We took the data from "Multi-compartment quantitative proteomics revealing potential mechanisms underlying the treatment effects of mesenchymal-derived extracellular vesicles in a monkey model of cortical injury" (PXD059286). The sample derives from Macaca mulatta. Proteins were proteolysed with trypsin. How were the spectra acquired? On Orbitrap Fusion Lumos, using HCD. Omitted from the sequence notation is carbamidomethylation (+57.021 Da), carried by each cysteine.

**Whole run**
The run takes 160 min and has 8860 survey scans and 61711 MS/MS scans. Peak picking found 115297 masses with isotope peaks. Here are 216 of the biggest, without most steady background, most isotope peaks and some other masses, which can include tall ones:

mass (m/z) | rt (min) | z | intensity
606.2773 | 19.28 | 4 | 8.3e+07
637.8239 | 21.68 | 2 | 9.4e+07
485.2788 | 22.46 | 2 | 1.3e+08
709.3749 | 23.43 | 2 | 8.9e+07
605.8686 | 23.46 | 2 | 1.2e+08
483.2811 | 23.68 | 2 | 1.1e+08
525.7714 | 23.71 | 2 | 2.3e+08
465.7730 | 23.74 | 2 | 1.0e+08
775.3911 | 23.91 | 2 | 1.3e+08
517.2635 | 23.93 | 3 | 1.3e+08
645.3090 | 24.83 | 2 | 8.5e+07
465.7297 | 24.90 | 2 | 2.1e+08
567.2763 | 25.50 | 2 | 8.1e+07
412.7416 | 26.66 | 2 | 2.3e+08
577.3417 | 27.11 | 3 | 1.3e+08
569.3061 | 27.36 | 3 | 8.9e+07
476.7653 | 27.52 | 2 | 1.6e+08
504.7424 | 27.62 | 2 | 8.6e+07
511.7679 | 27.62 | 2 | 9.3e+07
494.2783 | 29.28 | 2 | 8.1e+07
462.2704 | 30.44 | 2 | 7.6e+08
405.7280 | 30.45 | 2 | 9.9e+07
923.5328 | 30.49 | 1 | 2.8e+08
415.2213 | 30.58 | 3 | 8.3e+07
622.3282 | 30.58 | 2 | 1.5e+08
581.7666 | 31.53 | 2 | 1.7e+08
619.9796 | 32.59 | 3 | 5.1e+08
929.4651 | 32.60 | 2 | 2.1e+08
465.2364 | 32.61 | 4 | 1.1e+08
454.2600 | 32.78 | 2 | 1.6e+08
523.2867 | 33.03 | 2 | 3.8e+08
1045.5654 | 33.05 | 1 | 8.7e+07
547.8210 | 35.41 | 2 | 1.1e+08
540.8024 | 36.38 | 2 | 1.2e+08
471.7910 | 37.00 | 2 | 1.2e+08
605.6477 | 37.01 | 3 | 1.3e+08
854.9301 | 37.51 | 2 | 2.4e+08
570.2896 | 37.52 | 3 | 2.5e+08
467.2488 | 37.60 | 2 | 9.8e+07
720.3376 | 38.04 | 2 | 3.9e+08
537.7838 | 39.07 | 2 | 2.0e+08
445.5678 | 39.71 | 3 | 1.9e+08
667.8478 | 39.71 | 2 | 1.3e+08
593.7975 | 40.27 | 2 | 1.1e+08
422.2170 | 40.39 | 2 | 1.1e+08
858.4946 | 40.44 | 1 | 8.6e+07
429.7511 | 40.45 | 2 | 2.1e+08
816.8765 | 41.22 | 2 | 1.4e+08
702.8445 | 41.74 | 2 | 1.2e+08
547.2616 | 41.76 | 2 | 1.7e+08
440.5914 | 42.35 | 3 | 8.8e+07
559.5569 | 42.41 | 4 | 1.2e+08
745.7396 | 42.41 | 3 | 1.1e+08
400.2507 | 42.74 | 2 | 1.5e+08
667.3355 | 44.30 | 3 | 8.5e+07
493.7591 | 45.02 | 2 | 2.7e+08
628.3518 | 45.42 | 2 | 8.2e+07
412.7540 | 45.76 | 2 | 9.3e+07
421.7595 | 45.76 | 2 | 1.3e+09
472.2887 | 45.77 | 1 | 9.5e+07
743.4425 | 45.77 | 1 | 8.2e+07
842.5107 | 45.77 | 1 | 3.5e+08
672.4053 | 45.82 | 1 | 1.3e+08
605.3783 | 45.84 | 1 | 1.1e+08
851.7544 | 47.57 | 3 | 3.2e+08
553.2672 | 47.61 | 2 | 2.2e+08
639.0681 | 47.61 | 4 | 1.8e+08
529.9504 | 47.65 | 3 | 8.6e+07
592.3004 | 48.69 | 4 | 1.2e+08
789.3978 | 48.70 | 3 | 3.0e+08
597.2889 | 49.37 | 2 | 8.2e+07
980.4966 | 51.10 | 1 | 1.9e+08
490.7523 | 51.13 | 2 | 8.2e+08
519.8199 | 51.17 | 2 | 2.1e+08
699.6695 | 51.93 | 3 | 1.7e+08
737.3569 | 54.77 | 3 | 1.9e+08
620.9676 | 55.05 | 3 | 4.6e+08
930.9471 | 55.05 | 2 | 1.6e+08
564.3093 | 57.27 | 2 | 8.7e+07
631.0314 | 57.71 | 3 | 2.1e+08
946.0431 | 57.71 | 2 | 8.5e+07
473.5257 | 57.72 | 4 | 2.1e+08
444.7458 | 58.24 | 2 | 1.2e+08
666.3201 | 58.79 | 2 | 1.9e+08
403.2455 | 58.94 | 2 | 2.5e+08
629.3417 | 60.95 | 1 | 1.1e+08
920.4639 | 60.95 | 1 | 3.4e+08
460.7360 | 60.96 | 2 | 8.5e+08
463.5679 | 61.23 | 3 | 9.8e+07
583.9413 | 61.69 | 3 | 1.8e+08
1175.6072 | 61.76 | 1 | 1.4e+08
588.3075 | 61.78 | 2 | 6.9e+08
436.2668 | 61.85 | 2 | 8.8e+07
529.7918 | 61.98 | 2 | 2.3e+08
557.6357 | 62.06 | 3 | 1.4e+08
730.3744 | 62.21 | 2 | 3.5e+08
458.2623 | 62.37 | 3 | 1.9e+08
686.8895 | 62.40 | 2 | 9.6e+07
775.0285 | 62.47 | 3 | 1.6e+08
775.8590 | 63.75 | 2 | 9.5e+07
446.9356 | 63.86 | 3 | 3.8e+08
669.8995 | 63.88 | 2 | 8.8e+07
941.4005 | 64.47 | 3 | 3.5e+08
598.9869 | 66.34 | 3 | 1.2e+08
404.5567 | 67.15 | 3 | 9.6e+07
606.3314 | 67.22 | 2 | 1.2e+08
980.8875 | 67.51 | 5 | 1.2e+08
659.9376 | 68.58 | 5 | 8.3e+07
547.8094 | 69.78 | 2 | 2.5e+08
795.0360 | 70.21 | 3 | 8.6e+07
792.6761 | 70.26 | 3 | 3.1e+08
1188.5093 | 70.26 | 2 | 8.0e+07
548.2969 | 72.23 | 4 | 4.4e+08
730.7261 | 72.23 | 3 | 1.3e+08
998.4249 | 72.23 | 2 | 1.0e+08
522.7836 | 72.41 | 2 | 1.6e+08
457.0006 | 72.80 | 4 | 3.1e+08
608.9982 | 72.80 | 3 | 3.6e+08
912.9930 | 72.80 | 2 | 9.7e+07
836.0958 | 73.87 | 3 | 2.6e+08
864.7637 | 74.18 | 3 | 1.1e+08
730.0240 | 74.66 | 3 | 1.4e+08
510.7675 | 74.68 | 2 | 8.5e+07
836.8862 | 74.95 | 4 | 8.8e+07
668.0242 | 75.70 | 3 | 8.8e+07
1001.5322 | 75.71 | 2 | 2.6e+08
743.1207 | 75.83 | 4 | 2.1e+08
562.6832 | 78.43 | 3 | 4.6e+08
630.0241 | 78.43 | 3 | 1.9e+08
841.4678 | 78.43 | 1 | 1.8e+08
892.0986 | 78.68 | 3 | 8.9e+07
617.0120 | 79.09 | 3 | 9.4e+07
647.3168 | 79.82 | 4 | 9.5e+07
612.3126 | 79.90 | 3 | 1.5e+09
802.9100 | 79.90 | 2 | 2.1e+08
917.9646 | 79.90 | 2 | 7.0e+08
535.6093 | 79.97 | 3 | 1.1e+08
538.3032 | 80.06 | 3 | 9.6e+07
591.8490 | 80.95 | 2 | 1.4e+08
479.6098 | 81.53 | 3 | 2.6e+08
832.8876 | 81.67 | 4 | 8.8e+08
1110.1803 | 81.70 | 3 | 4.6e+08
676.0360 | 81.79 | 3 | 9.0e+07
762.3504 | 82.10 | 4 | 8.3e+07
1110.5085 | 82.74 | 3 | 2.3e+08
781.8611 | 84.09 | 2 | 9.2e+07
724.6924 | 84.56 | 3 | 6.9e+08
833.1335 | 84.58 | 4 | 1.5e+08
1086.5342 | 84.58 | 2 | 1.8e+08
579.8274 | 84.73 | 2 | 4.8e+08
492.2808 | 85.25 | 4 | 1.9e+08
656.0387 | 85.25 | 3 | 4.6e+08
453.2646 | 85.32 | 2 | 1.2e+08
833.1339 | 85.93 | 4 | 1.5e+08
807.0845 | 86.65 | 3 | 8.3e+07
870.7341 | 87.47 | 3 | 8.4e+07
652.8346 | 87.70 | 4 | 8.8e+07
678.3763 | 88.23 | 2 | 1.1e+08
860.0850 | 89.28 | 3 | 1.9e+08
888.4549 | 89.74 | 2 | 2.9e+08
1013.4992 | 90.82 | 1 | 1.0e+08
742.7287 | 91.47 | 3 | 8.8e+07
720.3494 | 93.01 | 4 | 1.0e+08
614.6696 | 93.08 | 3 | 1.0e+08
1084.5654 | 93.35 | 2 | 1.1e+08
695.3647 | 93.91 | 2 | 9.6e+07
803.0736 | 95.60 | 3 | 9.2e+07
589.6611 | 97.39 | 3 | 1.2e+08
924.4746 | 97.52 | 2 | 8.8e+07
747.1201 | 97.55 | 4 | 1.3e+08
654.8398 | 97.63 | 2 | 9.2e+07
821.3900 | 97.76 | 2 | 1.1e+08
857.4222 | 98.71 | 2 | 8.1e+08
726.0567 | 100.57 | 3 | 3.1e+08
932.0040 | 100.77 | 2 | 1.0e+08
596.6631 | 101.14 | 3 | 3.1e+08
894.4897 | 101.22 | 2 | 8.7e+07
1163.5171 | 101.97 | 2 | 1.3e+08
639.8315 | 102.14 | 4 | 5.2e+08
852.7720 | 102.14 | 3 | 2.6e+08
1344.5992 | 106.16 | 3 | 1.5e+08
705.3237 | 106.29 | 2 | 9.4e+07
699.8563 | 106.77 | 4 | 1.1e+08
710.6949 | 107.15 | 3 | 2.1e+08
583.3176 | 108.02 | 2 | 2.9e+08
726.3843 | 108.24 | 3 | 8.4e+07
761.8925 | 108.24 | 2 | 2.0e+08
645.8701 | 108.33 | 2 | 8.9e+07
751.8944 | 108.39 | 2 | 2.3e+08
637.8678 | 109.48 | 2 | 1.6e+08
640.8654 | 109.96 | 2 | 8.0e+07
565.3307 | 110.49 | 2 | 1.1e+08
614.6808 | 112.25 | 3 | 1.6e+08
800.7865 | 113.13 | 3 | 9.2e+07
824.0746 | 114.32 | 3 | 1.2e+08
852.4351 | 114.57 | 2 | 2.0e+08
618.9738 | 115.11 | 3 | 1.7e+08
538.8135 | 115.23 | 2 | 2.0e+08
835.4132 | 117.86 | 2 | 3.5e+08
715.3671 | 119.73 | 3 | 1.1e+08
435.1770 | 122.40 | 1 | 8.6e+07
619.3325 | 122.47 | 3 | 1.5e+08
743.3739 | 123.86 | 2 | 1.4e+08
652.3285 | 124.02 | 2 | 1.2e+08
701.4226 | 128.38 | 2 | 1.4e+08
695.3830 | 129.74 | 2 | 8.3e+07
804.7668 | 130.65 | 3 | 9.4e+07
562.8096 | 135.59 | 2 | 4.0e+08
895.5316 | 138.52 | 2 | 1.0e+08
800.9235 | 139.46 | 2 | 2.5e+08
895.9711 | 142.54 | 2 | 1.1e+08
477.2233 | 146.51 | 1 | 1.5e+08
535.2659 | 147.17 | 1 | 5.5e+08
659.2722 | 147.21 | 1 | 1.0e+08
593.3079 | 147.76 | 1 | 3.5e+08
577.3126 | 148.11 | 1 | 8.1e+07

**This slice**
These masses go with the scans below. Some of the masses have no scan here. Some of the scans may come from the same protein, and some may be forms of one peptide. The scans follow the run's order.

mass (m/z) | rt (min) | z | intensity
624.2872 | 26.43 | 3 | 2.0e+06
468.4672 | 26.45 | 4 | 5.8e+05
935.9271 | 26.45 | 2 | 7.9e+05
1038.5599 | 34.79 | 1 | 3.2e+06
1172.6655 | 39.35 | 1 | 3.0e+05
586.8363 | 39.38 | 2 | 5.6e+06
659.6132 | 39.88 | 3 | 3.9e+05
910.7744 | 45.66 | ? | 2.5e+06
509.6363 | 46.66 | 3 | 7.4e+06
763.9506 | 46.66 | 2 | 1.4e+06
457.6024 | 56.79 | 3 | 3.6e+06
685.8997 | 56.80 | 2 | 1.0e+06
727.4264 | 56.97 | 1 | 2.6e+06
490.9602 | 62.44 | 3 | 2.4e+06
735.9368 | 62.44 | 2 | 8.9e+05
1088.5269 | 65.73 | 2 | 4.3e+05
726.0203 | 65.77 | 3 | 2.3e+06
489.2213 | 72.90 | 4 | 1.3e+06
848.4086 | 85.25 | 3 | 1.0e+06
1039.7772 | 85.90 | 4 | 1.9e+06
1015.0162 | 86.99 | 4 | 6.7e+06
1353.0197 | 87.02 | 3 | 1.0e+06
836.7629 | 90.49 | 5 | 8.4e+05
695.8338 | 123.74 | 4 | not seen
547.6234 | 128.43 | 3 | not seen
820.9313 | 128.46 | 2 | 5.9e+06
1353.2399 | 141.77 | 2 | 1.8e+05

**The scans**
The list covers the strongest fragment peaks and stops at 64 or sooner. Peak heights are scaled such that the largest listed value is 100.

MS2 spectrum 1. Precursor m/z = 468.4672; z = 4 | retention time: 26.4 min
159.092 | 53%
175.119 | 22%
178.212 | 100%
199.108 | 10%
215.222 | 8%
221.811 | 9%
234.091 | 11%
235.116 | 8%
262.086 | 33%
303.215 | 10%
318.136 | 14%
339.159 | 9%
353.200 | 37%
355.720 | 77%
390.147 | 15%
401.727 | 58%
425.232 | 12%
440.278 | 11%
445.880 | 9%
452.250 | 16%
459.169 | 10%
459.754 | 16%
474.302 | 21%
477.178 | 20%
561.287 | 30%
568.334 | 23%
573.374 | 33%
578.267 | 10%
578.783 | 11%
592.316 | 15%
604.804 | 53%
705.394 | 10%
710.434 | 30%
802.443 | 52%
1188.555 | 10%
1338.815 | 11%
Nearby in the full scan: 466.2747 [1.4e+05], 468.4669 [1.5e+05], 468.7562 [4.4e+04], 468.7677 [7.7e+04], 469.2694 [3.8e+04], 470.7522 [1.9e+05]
Matched peaks: 175.119 [y1 +R], 303.215 [y2 +K], 440.278 [y3 +H], 568.334 [y4 +Q], 705.394 [y5 +H], 353.200 [y5^2+], 802.443 [y6 +P], 401.727 [y6^2+], 452.250 [y7^2+ +T], 561.287 [y9^2+ +SM], 604.804 [y10^2+ +S], 262.086 [b2 +TC], 390.147 [b3 +Q], 477.178 [b4 +S], 459.169 [b4-H2O], 234.091 [a2], 199.108 [int TP], 159.092 [imm. W]
Shortlist:
* TCQSWSSMTPHQHKR [0.99]
From: Apolipoprotein(a) (LPA, P14417)

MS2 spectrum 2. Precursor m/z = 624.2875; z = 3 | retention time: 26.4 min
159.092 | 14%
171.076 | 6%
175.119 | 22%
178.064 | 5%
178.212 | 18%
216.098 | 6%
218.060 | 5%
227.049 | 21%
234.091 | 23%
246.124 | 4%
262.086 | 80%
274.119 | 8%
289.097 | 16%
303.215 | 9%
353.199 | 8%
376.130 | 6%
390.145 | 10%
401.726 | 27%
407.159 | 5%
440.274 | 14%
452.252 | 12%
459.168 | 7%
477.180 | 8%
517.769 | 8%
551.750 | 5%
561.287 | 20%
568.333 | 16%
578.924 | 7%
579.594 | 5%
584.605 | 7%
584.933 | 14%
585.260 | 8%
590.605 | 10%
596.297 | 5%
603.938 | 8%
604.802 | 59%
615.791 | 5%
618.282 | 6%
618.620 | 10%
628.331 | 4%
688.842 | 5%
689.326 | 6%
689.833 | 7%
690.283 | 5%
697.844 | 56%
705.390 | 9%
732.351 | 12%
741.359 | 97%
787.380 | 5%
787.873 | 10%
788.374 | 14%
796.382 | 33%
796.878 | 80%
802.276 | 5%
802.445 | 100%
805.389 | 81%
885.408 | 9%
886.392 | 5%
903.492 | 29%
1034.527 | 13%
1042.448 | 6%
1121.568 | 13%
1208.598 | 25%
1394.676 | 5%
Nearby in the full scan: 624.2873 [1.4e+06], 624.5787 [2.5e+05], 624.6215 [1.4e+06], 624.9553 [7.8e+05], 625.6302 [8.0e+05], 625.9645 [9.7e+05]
The same neutral mass as scan 1, at another charge and at about the same time. Recurring here: scan 1's y4, y5, y5^2+, y6, y6^2+, y7^2+, y9^2+ and y10^2+.
Matched peaks: 175.119 [y1 +R], 303.215 [y2 +K], 440.274 [y3 +H], 568.333 [y4 +Q], 705.390 [y5 +H], 353.199 [y5^2+], 802.445 [y6 +P], 401.726 [y6^2+], 903.492 [y7 +T], 452.252 [y7^2+], 1034.527 [y8 +M], 517.769 [y8^2+], 1121.568 [y9 +S], 561.287 [y9^2+], 1208.598 [y10 +S], 604.802 [y10^2+], 1394.676 [y11 +W], 697.844 [y11^2+], 741.359 [y12^2+ +S], 805.389 [y13^2+ +Q], 885.408 [y14^2+ +C], 590.605 [y14^3+], 262.086 [b2 +TC], 390.145 [b3 +Q], 477.180 [b4 +S], 688.842 [y11-H2O^2+], 689.326 [y11-NH3^2+], 732.351 [y12-H2O^2+], 796.382 [y13-H2O^2+], 796.878 [y13-NH3^2+], 459.168 [b4-H2O], 234.091 [a2], 618.282 [p-H2O^3+], 216.098 [int QS], 246.124 [int SW-CO], 274.119 [int SW], 289.097 [int CQ], 376.130 [int CQS], 407.159 [int SSMT], 628.331 [int PHQHK], 159.092 [imm. W], 618.620 [p-H2O^3+ iso1], 689.833 [y11-NH3^2+ iso1]
Shortlist:
* TCQSWSSMTPHQHKR [0.99]
From: Apolipoprotein(a) (LPA, P14417)

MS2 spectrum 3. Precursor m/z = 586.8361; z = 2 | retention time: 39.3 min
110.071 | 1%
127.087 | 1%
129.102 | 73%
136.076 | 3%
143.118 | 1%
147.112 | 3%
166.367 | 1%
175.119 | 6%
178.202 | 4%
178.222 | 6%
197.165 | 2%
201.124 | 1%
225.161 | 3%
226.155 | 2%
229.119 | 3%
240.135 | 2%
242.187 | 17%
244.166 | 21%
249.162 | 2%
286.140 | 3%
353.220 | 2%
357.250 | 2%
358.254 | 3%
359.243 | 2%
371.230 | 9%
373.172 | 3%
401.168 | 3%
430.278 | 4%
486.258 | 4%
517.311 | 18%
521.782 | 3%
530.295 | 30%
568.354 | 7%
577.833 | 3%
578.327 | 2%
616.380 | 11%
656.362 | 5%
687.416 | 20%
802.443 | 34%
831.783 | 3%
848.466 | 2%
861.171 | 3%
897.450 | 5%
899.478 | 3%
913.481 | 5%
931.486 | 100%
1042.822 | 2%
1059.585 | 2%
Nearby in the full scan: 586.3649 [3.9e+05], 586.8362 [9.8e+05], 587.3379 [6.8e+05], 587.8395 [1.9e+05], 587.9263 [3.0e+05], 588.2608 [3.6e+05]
Matched peaks: 175.119 [y1 +R], 359.243 [y3 +AL], 430.278 [y4 +A], 517.311 [y5 +S], 616.380 [y6 +V], 687.416 [y7 +A], 802.443 [y8 +D], 931.486 [y9 +E], 1059.585 [y10 +K], 530.295 [y10^2+], 242.187 [b2 +LK], 371.230 [b3 +E], 486.258 [b4 +D], 656.362 [b6 +AV], 913.481 [y9-H2O], 521.782 [y10-NH3^2+], 225.161 [b2-NH3], 353.220 [b3-H2O], 577.833 [p-H2O^2+], 578.327 [p-NH3^2+], 286.140 [int DAV], 373.172 [int KED]
Shortlist:
* LKEDAVSAALR [0.99]
From: Lumican (LUM, F6PRP0)

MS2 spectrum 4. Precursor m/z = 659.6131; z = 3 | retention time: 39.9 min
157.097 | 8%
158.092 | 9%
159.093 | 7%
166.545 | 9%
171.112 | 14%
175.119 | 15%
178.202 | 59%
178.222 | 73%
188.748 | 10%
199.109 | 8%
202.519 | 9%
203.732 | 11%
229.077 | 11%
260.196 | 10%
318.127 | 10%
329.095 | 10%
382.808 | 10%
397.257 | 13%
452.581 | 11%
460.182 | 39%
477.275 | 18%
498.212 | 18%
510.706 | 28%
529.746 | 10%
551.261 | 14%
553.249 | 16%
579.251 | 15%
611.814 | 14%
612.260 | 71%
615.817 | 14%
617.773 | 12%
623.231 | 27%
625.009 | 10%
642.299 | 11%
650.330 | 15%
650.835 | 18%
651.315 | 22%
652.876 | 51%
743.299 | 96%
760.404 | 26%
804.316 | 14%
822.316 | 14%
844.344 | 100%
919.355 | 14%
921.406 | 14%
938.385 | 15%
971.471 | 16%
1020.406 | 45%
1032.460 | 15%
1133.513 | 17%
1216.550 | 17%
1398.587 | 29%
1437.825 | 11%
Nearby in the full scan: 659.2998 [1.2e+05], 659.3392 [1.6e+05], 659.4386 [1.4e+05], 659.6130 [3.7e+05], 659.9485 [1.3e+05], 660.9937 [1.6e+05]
Matched peaks: 175.119 [y1 +R], 498.212 [y3 +YC], 612.260 [y4 +N], 743.299 [y5 +M], 844.344 [y6 +T], 1398.587 [y11], 938.385 [y15^2+], 199.109 [b2 +TP], 579.251 [b5 +ENH], 1020.406 [b9], 510.706 [b9^2+], 617.773 [b11^2+ +LT], 158.092 [y1-NH3], 318.127 [y2-NH3], 171.112 [a2], 551.261 [a5]
Shortlist:
* TPENHPNDDLTMNYCR [0.99]
From: Apolipoprotein(a) (LPA, P14417)

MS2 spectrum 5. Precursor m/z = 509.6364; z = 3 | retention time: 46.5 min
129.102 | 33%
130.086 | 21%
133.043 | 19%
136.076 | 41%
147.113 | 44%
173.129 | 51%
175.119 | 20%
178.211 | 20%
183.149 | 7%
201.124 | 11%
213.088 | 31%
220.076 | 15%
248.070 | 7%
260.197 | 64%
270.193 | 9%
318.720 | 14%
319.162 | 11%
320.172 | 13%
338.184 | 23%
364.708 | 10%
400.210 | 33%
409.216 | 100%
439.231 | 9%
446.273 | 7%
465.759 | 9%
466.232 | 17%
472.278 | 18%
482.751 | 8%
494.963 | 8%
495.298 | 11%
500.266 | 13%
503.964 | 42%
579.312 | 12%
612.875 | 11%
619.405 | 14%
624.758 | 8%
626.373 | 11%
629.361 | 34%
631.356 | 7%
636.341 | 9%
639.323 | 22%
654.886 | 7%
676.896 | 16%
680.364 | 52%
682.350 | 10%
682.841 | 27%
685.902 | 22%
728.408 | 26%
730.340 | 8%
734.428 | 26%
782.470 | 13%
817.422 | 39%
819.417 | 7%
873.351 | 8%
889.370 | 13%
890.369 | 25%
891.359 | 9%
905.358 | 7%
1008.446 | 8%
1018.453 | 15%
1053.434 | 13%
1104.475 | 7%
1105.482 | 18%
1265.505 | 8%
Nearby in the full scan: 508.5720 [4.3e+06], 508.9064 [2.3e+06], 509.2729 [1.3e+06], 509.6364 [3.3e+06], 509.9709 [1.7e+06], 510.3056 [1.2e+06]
Matched peaks: 175.119 [y1 +R], 446.273 [y4 +GLT], 631.356 [y6 +NA], 728.408 [y7 +P], 364.708 [y7^2+], 629.361 [y11^2+], 685.902 [y12^2+ +I], 270.193 [b2 +RI], 318.720 [b5^2+ +PLR], 626.373 [b11^2+], 676.896 [b12^2+ +T], 619.405 [b5-NH3], 782.470 [b6-NH3], 503.964 [p-NH3^3+], 136.076 [imm. Y]
Shortlist:
* RIPLRYPNAGLTR [0.99]
From: Apolipoprotein(a) (LPA, P14417)

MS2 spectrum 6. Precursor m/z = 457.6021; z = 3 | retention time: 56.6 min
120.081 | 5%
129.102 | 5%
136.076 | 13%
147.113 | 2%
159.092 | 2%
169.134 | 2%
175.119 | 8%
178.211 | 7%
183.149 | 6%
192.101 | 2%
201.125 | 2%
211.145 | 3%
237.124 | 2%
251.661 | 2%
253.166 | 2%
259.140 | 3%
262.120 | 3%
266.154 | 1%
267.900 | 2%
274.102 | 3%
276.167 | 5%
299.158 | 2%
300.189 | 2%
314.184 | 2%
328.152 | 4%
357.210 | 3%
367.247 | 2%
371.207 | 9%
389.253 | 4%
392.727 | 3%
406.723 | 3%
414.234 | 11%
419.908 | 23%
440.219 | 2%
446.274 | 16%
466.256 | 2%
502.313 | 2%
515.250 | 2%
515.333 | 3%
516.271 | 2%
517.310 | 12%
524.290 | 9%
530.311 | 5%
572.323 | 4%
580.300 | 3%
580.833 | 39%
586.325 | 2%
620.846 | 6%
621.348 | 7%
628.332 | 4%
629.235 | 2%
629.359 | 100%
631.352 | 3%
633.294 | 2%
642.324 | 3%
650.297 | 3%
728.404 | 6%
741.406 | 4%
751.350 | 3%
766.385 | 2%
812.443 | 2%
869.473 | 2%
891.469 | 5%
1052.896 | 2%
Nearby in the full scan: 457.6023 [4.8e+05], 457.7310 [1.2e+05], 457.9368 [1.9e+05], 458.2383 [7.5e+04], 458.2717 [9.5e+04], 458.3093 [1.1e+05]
Against scan 5, the neutral mass is about 156.10 Da lighter. Recurring here: that scan's y1, y4, y6, y7 and y11^2+.
Matched peaks: 175.119 [y1 +R], 276.167 [y2 +T], 389.253 [y3 +L], 446.274 [y4 +G], 517.310 [y5 +A], 631.352 [y6 +N], 728.404 [y7 +P], 891.469 [y8 +Y], 524.290 [y9^2+ +R], 580.833 [y10^2+ +L], 629.359 [y11^2+ +P], 419.908 [y11^3+], 211.145 [b2 +IP], 259.140 [y2-NH3], 572.323 [y10-NH3^2+], 620.846 [y11-NH3^2+], 183.149 [a2], 367.247 [int PLR], 530.311 [int PLRY], 741.406 [int PLRYPN], 136.076 [imm. Y], 621.348 [y11-NH3^2+ iso1]
Shortlist:
* IPLRYPNAGLTR [0.99]
From: Apolipoprotein(a) (LPA, P14417)

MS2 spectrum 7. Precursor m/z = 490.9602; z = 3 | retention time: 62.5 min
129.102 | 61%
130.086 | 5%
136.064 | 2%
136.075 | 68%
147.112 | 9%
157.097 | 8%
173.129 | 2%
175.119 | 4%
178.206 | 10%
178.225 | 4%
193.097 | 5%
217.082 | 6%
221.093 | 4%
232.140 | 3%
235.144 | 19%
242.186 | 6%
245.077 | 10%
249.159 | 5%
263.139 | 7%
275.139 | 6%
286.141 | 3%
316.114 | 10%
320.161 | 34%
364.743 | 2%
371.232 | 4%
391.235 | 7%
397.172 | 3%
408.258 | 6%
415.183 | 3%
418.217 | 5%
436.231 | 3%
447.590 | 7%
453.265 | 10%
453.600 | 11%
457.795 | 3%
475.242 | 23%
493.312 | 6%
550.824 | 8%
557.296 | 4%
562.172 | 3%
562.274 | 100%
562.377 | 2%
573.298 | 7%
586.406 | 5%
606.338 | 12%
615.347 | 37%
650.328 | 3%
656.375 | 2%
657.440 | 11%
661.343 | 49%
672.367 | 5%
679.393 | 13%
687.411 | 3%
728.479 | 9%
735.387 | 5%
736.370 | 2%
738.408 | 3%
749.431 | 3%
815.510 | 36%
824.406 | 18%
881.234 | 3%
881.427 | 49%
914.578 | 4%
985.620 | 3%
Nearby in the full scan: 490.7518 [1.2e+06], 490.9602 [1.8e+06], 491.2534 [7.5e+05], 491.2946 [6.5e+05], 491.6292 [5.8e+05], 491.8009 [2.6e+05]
Relative to scan 3, the neutral mass is about 298.20 Da heavier. The peaks in common include that scan's b2 and b3. Moved by the same mass: that scan's y3 to 657.440 (y6 here), y4 to 728.479 (y7 here), y5 to 815.510 (y8 here), y6 to 914.578 (y9 here), y7 to 985.620 (y10 here).
Matched peaks: 147.112 [y1 +K], 586.406 [y5], 657.440 [y6 +A], 728.479 [y7 +A], 364.743 [y7^2+], 815.510 [y8 +S], 408.258 [y8^2+], 914.578 [y9 +V], 457.795 [y9^2+], 985.620 [y10 +A], 493.312 [y10^2+], 550.824 [y11^2+ +D], 615.347 [y12^2+ +E], 679.393 [y13^2+ +K], 453.265 [y13^3+], 242.186 [b2 +LK], 371.232 [b3 +E], 557.296 [b5 +DA], 606.338 [b12^2+], 129.102 [y1-H2O], 130.086 [y1-NH3], 286.141 [int DAV], 316.114 [int EDA], 415.183 [int EDAV], 453.600 [y13^3+ iso1]
Shortlist:
* LKEDAVSAALRGLK [0.99]
From: Lumican (LUM, F6PRP0)
Probable co-eluting peptide: VGYVSGWGR, 2+, precursor 490.75. Ions: 157.097 [b2], 175.119 [y1], 232.140 [y2], 320.161 [b3], 418.217 [y3], 475.242 [y4], 562.274 [y5], 661.343 [y6], 824.406 [y7], 881.427 [y8]

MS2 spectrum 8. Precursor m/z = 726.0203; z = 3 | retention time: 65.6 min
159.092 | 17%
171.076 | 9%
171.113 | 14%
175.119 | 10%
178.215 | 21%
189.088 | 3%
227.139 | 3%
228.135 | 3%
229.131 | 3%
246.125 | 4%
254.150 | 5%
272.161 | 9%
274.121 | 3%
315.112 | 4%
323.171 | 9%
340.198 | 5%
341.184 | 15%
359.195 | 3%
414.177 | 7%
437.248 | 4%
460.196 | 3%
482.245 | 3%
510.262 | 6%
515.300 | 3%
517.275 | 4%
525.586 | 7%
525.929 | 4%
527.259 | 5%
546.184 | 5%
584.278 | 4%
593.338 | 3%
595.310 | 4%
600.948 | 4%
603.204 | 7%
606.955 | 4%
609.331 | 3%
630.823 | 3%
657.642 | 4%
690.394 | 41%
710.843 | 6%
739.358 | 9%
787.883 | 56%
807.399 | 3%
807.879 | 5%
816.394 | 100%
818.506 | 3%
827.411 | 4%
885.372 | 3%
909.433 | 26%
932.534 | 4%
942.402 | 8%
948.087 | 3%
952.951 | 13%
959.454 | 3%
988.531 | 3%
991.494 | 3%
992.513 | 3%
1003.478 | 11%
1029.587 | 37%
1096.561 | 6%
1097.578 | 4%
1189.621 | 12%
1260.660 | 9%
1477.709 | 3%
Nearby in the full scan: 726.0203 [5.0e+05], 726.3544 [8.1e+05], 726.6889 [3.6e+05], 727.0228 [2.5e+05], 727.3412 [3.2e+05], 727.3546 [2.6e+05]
Matched peaks: 175.119 [y1 +R], 437.248 [y3 +YV], 593.338 [y5 +GV], 690.394 [y6 +P], 932.534 [y8 +NK], 1029.587 [y9 +P], 515.300 [y9^2+], 1189.621 [y10 +C], 595.310 [y10^2+], 1260.660 [y11 +A], 630.823 [y11^2+], 710.843 [y12^2+ +C], 1477.709 [y13 +G], 739.358 [y13^2+], 787.883 [y14^2+ +P], 816.394 [y15^2+ +G], 909.433 [y16^2+ +W], 952.951 [y17^2+ +S], 1003.478 [y18^2+ +T], 171.113 [b2 +GI], 272.161 [b3 +T], 359.195 [b4 +S], 807.879 [y15-NH3^2+], 254.150 [b3-H2O], 341.184 [b4-H2O], 527.259 [b5-H2O], 584.278 [b6-H2O], 171.076 [int TS-H2O], 189.088 [int TS], 246.125 [int SW-CO], 274.121 [int SW], 315.112 [int PGC], 340.198 [int PNK], 546.184 [int PGCAC], 159.092 [imm. W]
Shortlist:
* GITSWGPGCACPNKPGVYVR [0.99]
From: Apolipoprotein(a) (LPA, P14417)

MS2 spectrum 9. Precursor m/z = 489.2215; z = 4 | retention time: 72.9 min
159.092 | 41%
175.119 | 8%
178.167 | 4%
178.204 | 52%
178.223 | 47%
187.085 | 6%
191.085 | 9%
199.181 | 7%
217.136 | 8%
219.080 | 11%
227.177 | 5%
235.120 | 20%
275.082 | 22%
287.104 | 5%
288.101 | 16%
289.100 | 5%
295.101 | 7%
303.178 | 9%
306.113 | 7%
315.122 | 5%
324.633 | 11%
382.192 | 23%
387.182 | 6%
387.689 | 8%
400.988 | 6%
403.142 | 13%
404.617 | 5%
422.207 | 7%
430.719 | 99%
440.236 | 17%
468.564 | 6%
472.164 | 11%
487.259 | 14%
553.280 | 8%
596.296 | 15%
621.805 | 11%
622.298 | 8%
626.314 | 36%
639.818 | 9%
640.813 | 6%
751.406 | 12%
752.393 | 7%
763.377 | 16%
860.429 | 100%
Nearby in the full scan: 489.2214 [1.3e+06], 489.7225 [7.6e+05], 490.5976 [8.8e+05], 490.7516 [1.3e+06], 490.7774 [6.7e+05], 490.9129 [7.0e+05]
Matched peaks: 175.119 [y1 +R], 303.178 [y2 +Q], 440.236 [y3 +H], 626.314 [y4 +W], 763.377 [y5 +H], 382.192 [y5^2+], 860.429 [y6 +P], 430.719 [y6^2+], 487.259 [y7^2+ +I], 596.296 [y9^2+ +SM], 639.818 [y10^2+ +S], 275.082 [b2 +NC], 403.142 [b3 +Q], 422.207 [y6-NH3^2+], 472.164 [b4-H2O], 191.085 [int SM-CO], 219.080 [int SM], 235.120 [int PH], 288.101 [int SSM-H2O], 289.100 [int CQ], 306.113 [int SSM], 159.092 [imm. W]
Shortlist:
* NCQSWSSMIPHWHQR [0.99]
From: Apolipoprotein(a) (LPA, P14417)

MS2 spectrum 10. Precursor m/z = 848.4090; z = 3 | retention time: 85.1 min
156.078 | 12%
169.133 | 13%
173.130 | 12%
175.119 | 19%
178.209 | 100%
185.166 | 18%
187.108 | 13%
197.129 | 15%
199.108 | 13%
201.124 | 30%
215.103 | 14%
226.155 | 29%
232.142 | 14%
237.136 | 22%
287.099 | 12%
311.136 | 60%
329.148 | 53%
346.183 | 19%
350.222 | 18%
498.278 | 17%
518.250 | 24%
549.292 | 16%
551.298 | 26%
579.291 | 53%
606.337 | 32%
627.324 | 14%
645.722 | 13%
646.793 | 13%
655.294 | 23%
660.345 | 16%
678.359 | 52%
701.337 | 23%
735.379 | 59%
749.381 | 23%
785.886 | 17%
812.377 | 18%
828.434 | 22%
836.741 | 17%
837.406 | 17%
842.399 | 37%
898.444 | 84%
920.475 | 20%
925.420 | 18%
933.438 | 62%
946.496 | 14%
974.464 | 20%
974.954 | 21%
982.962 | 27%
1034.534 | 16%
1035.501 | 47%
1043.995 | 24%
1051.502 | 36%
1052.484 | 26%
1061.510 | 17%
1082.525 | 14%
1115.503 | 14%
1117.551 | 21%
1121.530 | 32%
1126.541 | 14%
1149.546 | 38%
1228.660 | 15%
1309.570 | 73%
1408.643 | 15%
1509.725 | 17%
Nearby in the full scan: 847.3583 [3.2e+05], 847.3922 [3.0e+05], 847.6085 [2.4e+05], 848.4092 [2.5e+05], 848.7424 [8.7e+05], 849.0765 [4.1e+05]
Matched peaks: 175.119 [y1 +R], 232.142 [y2 +G], 346.183 [y3 +N], 606.337 [y5 +FL], 735.379 [y6 +E], 898.444 [y7 +Y], 1035.501 [y8 +H], 518.250 [y8^2+], 1149.546 [y9 +N], 1309.570 [y10 +C], 655.294 [y10^2+], 1408.643 [y11 +V], 812.377 [y13^2+ +NT], 933.438 [y15^2+ +IE], 982.962 [y16^2+ +V], 1051.502 [y17^2+ +H], 329.148 [b3 +EAQ], 579.291 [b5 +LH], 678.359 [b6 +V], 920.475 [b8 +IE], 1034.534 [b9 +N], 974.464 [y16-NH3^2+], 311.136 [b3-H2O], 660.345 [b6-H2O], 1117.551 [b10-H2O], 551.298 [a5], 842.399 [p-H2O^3+], 173.130 [int TV-CO], 201.124 [int TV], 237.136 [int HV], 350.222 [int LHV]
Shortlist:
* EAQLHVIENTVCNHYEFLNGR [0.99]
From: Apolipoprotein(a) (LPA, P14417)

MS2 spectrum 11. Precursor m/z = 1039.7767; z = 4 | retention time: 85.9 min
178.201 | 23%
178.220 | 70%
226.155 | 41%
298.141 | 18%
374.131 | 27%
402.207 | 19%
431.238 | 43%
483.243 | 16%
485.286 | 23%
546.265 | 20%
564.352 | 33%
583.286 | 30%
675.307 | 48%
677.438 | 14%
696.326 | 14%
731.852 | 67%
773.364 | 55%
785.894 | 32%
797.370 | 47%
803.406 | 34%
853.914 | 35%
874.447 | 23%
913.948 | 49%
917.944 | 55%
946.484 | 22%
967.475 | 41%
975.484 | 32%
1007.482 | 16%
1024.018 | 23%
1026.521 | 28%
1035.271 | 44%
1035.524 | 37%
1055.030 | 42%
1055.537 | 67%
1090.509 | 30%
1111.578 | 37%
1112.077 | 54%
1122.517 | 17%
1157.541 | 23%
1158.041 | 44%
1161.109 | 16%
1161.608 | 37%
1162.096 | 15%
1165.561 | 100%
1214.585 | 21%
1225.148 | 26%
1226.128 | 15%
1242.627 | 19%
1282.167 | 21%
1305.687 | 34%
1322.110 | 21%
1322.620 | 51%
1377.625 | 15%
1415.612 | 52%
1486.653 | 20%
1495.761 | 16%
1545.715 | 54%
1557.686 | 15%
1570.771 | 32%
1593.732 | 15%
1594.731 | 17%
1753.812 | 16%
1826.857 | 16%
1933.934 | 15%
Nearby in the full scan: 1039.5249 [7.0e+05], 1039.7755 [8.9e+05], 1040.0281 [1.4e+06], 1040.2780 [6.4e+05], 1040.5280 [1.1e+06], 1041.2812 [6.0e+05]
Matched peaks: 431.238 [y4], 546.265 [y5 +D], 675.307 [y6 +E], 803.406 [y7 +K], 402.207 [y7^2+], 874.447 [y8 +A], 975.484 [y9 +T], 1090.509 [y10 +D], 1377.625 [y13 +GTE], 1545.715 [y15 +PA], 773.364 [y15^2+], 913.948 [y18^2+ +PAL], 1026.521 [y20^2+ +PK], 1055.030 [y21^2+ +G], 1111.578 [y22^2+ +L], 1161.109 [y23^2+ +V], 1225.148 [y24^2+ +Q], 1495.761 [y29^2+], 483.243 [b9^2+], 1165.561 [b11 +AE], 583.286 [b11^2+], 696.326 [b13^2+ +PE], 731.852 [b14^2+ +A], 1593.732 [b15 +M], 797.370 [b15^2+], 853.914 [b16^2+ +L], 917.944 [b17^2+ +Q], 1933.934 [b18 +V], 967.475 [b18^2+], 1024.018 [b19^2+ +L], 1305.687 [b25^2+], 1035.271 [p-NH3^4+], 226.155 [int PK], 298.141 [int AEP], 1035.524 [p-NH3^4+ iso1], 1055.537 [y21^2+ iso1], 1112.077 [y22^2+ iso1], 1161.608 [y23^2+ iso1], 1594.731 [b15 iso1]
Shortlist:
* ARVHVSEEGAEPEAMLQVLGPKPALPAGTEDTAKEDAANR with an M+1 precursor [0.90]
From: Gelsolin (GSN, F7HP21)

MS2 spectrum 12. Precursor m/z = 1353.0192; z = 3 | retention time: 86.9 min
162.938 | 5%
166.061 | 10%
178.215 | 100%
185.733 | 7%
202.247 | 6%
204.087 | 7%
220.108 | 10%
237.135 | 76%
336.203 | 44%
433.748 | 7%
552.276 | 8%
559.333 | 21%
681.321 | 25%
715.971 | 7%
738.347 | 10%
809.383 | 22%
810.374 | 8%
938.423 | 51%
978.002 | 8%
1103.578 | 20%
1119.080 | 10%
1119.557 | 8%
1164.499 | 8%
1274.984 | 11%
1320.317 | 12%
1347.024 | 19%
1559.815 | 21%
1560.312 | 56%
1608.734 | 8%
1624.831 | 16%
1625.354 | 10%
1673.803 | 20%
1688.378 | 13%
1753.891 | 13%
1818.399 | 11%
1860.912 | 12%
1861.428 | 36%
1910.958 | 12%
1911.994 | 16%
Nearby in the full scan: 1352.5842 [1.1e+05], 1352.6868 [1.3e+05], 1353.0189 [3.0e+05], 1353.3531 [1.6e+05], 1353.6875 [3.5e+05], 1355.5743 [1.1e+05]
Matched peaks: 559.333 [y5], 1103.578 [y10], 1673.803 [y16], 978.002 [y19^2+ +PAL], 1119.080 [y22^2+ +GPK], 1560.312 [y30^2+], 1624.831 [y31^2+ +E], 1861.428 [y36^2+], 1910.958 [y37^2+ +V], 237.135 [b2 +VH], 336.203 [b3 +V], 552.276 [b5 +SE], 681.321 [b6 +E], 738.347 [b7 +G], 809.383 [b8 +A], 938.423 [b9 +E], 1608.734 [b15], 1347.024 [p-H2O^3+]
Shortlist:
* VHVSEEGAEPEAMLEVLGPKPALPAGTEDTAKEDAANRK [0.90]
From: Gelsolin (GSN, Q3SX14, Bos taurus), a common contaminant

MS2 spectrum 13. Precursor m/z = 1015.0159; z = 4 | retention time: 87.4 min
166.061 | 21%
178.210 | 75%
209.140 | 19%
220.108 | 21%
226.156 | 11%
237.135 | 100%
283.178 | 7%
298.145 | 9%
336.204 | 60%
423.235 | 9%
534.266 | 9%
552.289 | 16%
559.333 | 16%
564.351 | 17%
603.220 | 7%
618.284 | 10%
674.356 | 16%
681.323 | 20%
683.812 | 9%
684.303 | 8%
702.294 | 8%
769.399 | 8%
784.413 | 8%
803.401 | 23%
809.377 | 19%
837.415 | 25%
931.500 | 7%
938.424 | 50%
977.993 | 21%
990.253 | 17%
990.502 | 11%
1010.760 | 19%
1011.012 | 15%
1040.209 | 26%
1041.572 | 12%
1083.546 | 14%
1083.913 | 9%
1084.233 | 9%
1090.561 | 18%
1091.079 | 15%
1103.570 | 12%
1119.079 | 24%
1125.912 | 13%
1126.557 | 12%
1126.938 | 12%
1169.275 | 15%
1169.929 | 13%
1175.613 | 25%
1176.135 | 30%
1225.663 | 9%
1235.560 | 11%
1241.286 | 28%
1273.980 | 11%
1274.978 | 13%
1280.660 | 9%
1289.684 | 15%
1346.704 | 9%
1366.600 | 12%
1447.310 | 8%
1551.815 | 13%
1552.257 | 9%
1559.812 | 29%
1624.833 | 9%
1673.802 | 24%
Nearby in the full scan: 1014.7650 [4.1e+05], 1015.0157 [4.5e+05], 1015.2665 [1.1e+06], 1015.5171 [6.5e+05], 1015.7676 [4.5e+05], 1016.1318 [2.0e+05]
Same neutral mass as scan 12, in a different charge state. The peaks in common include scan 12's b8, b9, y5, y10, y16, y19^2+, y22^2+ and y31^2+.
Matched peaks: 559.333 [y5], 674.356 [y6 +D], 803.401 [y7 +E], 931.500 [y8 +K], 1103.570 [y10 +TA], 552.289 [y10^2+], 1673.802 [y16], 837.415 [y16^2+], 977.993 [y19^2+ +PAL], 1090.561 [y21^2+ +PK], 1119.079 [y22^2+ +G], 1175.613 [y23^2+ +L], 1289.684 [y25^2+ +EV], 1624.833 [y31^2+], 1083.546 [y31^3+], 1169.275 [y34^3+ +EGA], 1241.286 [y36^3+ +SE], 237.135 [b2 +VH], 336.204 [b3 +V], 423.235 [b4 +S], 681.323 [b6 +EE], 809.377 [b8 +GA], 938.424 [b9 +E], 1235.560 [b12 +PEA], 618.284 [b12^2+], 1366.600 [b13 +M], 683.812 [b13^2+], 1280.660 [y25-H2O^2+], 1551.815 [y30-NH3^2+], 534.266 [b5-H2O], 1346.704 [b27-H2O^2+], 209.140 [a2], 1010.760 [p-NH3^4+], 226.156 [int PK], 283.178 [int GPK], 1011.012 [p-NH3^4+ iso1]
Shortlist:
* VHVSEEGAEPEAMLEVLGPKPALPAGTEDTAKEDAANRK [0.70]
* VHVSEEGAEPEAMLQVLGPKPALPAGTEDTAKEDAANRK with an M+1 precursor [0.25]
From: Gelsolin (GSN, Q3SX14, Bos taurus), a common contaminant, if the peptide is right

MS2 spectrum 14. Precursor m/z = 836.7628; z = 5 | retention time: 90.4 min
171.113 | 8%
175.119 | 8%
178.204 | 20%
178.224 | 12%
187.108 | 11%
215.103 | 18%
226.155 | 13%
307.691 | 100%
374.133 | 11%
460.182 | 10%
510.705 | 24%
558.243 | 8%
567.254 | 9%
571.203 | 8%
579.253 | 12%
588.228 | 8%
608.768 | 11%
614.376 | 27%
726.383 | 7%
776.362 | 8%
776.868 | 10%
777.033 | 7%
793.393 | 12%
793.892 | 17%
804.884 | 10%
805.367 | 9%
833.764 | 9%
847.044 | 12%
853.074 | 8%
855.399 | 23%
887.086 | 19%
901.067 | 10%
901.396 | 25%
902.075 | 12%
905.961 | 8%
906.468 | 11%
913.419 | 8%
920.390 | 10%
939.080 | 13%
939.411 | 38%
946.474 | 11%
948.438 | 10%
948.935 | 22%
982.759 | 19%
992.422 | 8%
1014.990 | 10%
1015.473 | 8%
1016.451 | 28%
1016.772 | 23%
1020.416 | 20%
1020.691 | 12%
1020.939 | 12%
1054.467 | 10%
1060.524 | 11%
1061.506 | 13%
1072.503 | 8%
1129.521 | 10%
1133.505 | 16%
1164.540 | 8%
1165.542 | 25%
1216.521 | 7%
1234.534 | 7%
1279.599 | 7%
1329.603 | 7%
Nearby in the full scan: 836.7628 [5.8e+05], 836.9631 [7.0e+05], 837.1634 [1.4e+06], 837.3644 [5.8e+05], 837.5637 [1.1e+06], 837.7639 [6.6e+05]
Compared with scan 4, this peptide measures about 2202.96 Da heavier. Shared peaks include that scan's b5, b9, b9^2+ and y1.
Matched peaks: 175.119 [y1 +R], 614.376 [y5], 307.691 [y5^2+], 776.362 [y12^2+], 804.884 [y13^2+ +G], 855.399 [y14^2+ +T], 948.438 [y16^2+ +AD], 1054.467 [y18^2+ +PD], 901.067 [y22^3+], 939.080 [y23^3+ +N], 982.759 [y24^3+ +M], 1016.451 [y25^3+ +T], 579.253 [b5], 1020.416 [b9], 510.705 [b9^2+], 1133.505 [b10 +L], 567.254 [b10^2+], 1234.534 [b11 +T], 939.411 [y16-H2O^2+], 558.243 [b10-H2O^2+], 1216.521 [b11-H2O], 608.768 [b11-H2O^2+], 171.113 [a2], 187.108 [int SV], 776.868 [y12^2+ iso1], 901.396 [y22^3+ iso1], 948.935 [y16^2+ iso1]
Shortlist:
* TPENHPNDDLTMNYCRNPDADTGPWCFTMDPSVRR [0.90]
From: Apolipoprotein(a) (LPA, P14417)

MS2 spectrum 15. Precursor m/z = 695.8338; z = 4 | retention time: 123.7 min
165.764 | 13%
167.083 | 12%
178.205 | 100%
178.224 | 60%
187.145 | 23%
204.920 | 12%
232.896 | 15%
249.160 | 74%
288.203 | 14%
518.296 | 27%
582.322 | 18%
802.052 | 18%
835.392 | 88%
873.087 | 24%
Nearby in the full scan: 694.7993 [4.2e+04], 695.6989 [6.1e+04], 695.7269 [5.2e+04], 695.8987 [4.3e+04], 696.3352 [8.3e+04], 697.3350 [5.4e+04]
Matched peaks: none
Shortlist: no reliable match

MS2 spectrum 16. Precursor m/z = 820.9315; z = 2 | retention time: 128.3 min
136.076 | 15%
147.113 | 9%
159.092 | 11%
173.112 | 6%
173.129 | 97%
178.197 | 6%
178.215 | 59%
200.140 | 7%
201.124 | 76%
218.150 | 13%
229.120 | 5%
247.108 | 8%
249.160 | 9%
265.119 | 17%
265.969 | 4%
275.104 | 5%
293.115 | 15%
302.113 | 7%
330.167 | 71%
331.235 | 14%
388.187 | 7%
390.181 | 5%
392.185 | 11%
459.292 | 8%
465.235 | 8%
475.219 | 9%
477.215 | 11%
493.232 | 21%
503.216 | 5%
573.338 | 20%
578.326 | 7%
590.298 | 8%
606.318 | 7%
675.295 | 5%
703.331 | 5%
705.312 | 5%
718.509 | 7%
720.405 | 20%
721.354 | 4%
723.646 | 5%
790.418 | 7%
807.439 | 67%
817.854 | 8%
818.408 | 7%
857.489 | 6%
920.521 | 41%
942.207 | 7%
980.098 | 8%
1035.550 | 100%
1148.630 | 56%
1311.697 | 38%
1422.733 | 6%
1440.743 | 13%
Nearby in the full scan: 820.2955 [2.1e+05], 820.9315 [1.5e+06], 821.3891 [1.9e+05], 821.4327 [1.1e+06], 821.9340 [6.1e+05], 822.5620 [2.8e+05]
Matched peaks: 147.113 [y1 +K], 218.150 [y2 +A], 331.235 [y3 +I], 459.292 [y4 +Q], 573.338 [y5 +N], 720.405 [y6 +F], 807.439 [y7 +S], 920.521 [y8 +L], 1035.550 [y9 +D], 1148.630 [y10 +L], 1311.697 [y11 +Y], 1440.743 [y12 +E], 201.124 [b2 +SL], 330.167 [b3 +E], 493.232 [b4 +Y], 606.318 [b5 +L], 200.140 [y2-H2O], 790.418 [y7-NH3], 1422.733 [y12-H2O], 475.219 [b4-H2O], 703.331 [b6-H2O], 173.129 [a2], 465.235 [a4], 229.120 [int LD], 265.119 [int EY-CO], 275.104 [int EY-H2O], 293.115 [int EY], 390.181 [int FNQ], 392.185 [int YLD], 136.076 [imm. Y]
Shortlist:
* SLEYLDLSFNQIAK [0.99]
From: Lumican (LUM, F6PRP0)

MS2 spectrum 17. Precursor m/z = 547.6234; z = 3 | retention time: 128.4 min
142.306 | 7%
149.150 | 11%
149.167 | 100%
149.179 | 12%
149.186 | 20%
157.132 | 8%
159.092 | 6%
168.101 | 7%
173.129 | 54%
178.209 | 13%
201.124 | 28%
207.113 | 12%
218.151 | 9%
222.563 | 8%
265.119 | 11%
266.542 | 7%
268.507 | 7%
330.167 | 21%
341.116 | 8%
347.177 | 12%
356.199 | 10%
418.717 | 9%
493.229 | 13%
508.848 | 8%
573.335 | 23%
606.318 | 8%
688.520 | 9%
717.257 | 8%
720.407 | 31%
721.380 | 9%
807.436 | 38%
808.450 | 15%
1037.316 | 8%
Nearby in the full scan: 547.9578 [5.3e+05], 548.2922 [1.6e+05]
The same neutral mass as scan 16, in a different charge state and at about the same time. Shared peaks include scan 16's b2, b3, b4, b5, y2, y5, y6 and y7.
Matched peaks: 218.151 [y2 +AK], 573.335 [y5 +NQI], 720.407 [y6 +F], 807.436 [y7 +S], 201.124 [b2 +SL], 330.167 [b3 +E], 493.229 [b4 +Y], 606.318 [b5 +L], 173.129 [a2]
Shortlist:
* SLEYLDLSFNQIAK [0.99]
From: Lumican (LUM, F6PRP0)

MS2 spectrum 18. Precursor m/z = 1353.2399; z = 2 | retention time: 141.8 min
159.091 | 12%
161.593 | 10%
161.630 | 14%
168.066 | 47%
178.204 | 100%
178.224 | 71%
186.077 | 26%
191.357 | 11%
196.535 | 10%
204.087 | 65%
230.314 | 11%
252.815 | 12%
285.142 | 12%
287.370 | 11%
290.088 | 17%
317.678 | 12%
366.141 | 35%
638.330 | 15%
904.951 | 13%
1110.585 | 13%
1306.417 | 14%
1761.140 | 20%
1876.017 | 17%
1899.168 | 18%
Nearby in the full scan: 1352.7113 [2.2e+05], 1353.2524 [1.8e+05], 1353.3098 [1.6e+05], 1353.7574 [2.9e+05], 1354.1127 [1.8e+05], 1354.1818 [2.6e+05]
Matched peaks: none
Shortlist: no reliable match

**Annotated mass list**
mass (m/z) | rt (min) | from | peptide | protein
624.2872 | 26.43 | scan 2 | TCQSWSSMTPHQHKR | LPA
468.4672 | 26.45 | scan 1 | TCQSWSSMTPHQHKR | LPA
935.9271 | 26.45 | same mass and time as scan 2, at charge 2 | TCQSWSSMTPHQHKR | LPA
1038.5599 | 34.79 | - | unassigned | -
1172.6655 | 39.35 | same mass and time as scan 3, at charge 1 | LKEDAVSAALR | LUM
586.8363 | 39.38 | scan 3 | LKEDAVSAALR | LUM
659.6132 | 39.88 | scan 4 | TPENHPNDDLTMNYCR | LPA
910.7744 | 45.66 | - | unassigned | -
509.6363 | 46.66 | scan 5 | RIPLRYPNAGLTR | LPA
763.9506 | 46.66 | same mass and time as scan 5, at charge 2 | RIPLRYPNAGLTR | LPA
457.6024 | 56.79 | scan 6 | IPLRYPNAGLTR | LPA
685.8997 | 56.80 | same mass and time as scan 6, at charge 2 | IPLRYPNAGLTR | LPA
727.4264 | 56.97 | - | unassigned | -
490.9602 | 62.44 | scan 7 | LKEDAVSAALRGLK | LUM
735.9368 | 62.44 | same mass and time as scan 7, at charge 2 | LKEDAVSAALRGLK | LUM
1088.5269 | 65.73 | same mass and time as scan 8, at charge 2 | GITSWGPGCACPNKPGVYVR | LPA
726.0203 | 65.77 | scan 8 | GITSWGPGCACPNKPGVYVR | LPA
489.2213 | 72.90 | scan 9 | NCQSWSSMIPHWHQR | LPA
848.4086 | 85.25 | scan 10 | EAQLHVIENTVCNHYEFLNGR | LPA
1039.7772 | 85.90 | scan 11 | ARVHVSEEGAEPEAMLQVLGPKPALPAGTEDTAKEDAANR with an M+1 precursor | GSN
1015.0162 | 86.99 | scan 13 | VHVSEEGAEPEAMLEVLGPKPALPAGTEDTAKEDAANRK (uncertain) | GSN of Bos taurus, a contaminant, if the peptide is right
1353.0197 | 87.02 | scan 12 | VHVSEEGAEPEAMLEVLGPKPALPAGTEDTAKEDAANRK | GSN of Bos taurus, a contaminant
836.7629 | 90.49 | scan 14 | TPENHPNDDLTMNYCRNPDADTGPWCFTMDPSVRR | LPA
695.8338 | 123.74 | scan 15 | unassigned | -
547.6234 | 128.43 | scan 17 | SLEYLDLSFNQIAK | LUM
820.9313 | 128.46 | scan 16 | SLEYLDLSFNQIAK | LUM
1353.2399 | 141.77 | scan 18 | unassigned | -

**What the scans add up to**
- Scans 1, 2, 4, 5, 6, 8, 9, 10 and 14: 8 peptides of Apolipoprotein(a) (LPA, P14417). These scans cover residues 874-886, 974-988, 1088-1137, 1328-1348 and 1386-1405 of its 1420 residues.
- Scans 3, 7, 16 and 17: 3 peptides of Lumican (LUM, F6PRP0). These scans cover residues 171-198 of its 338 residues.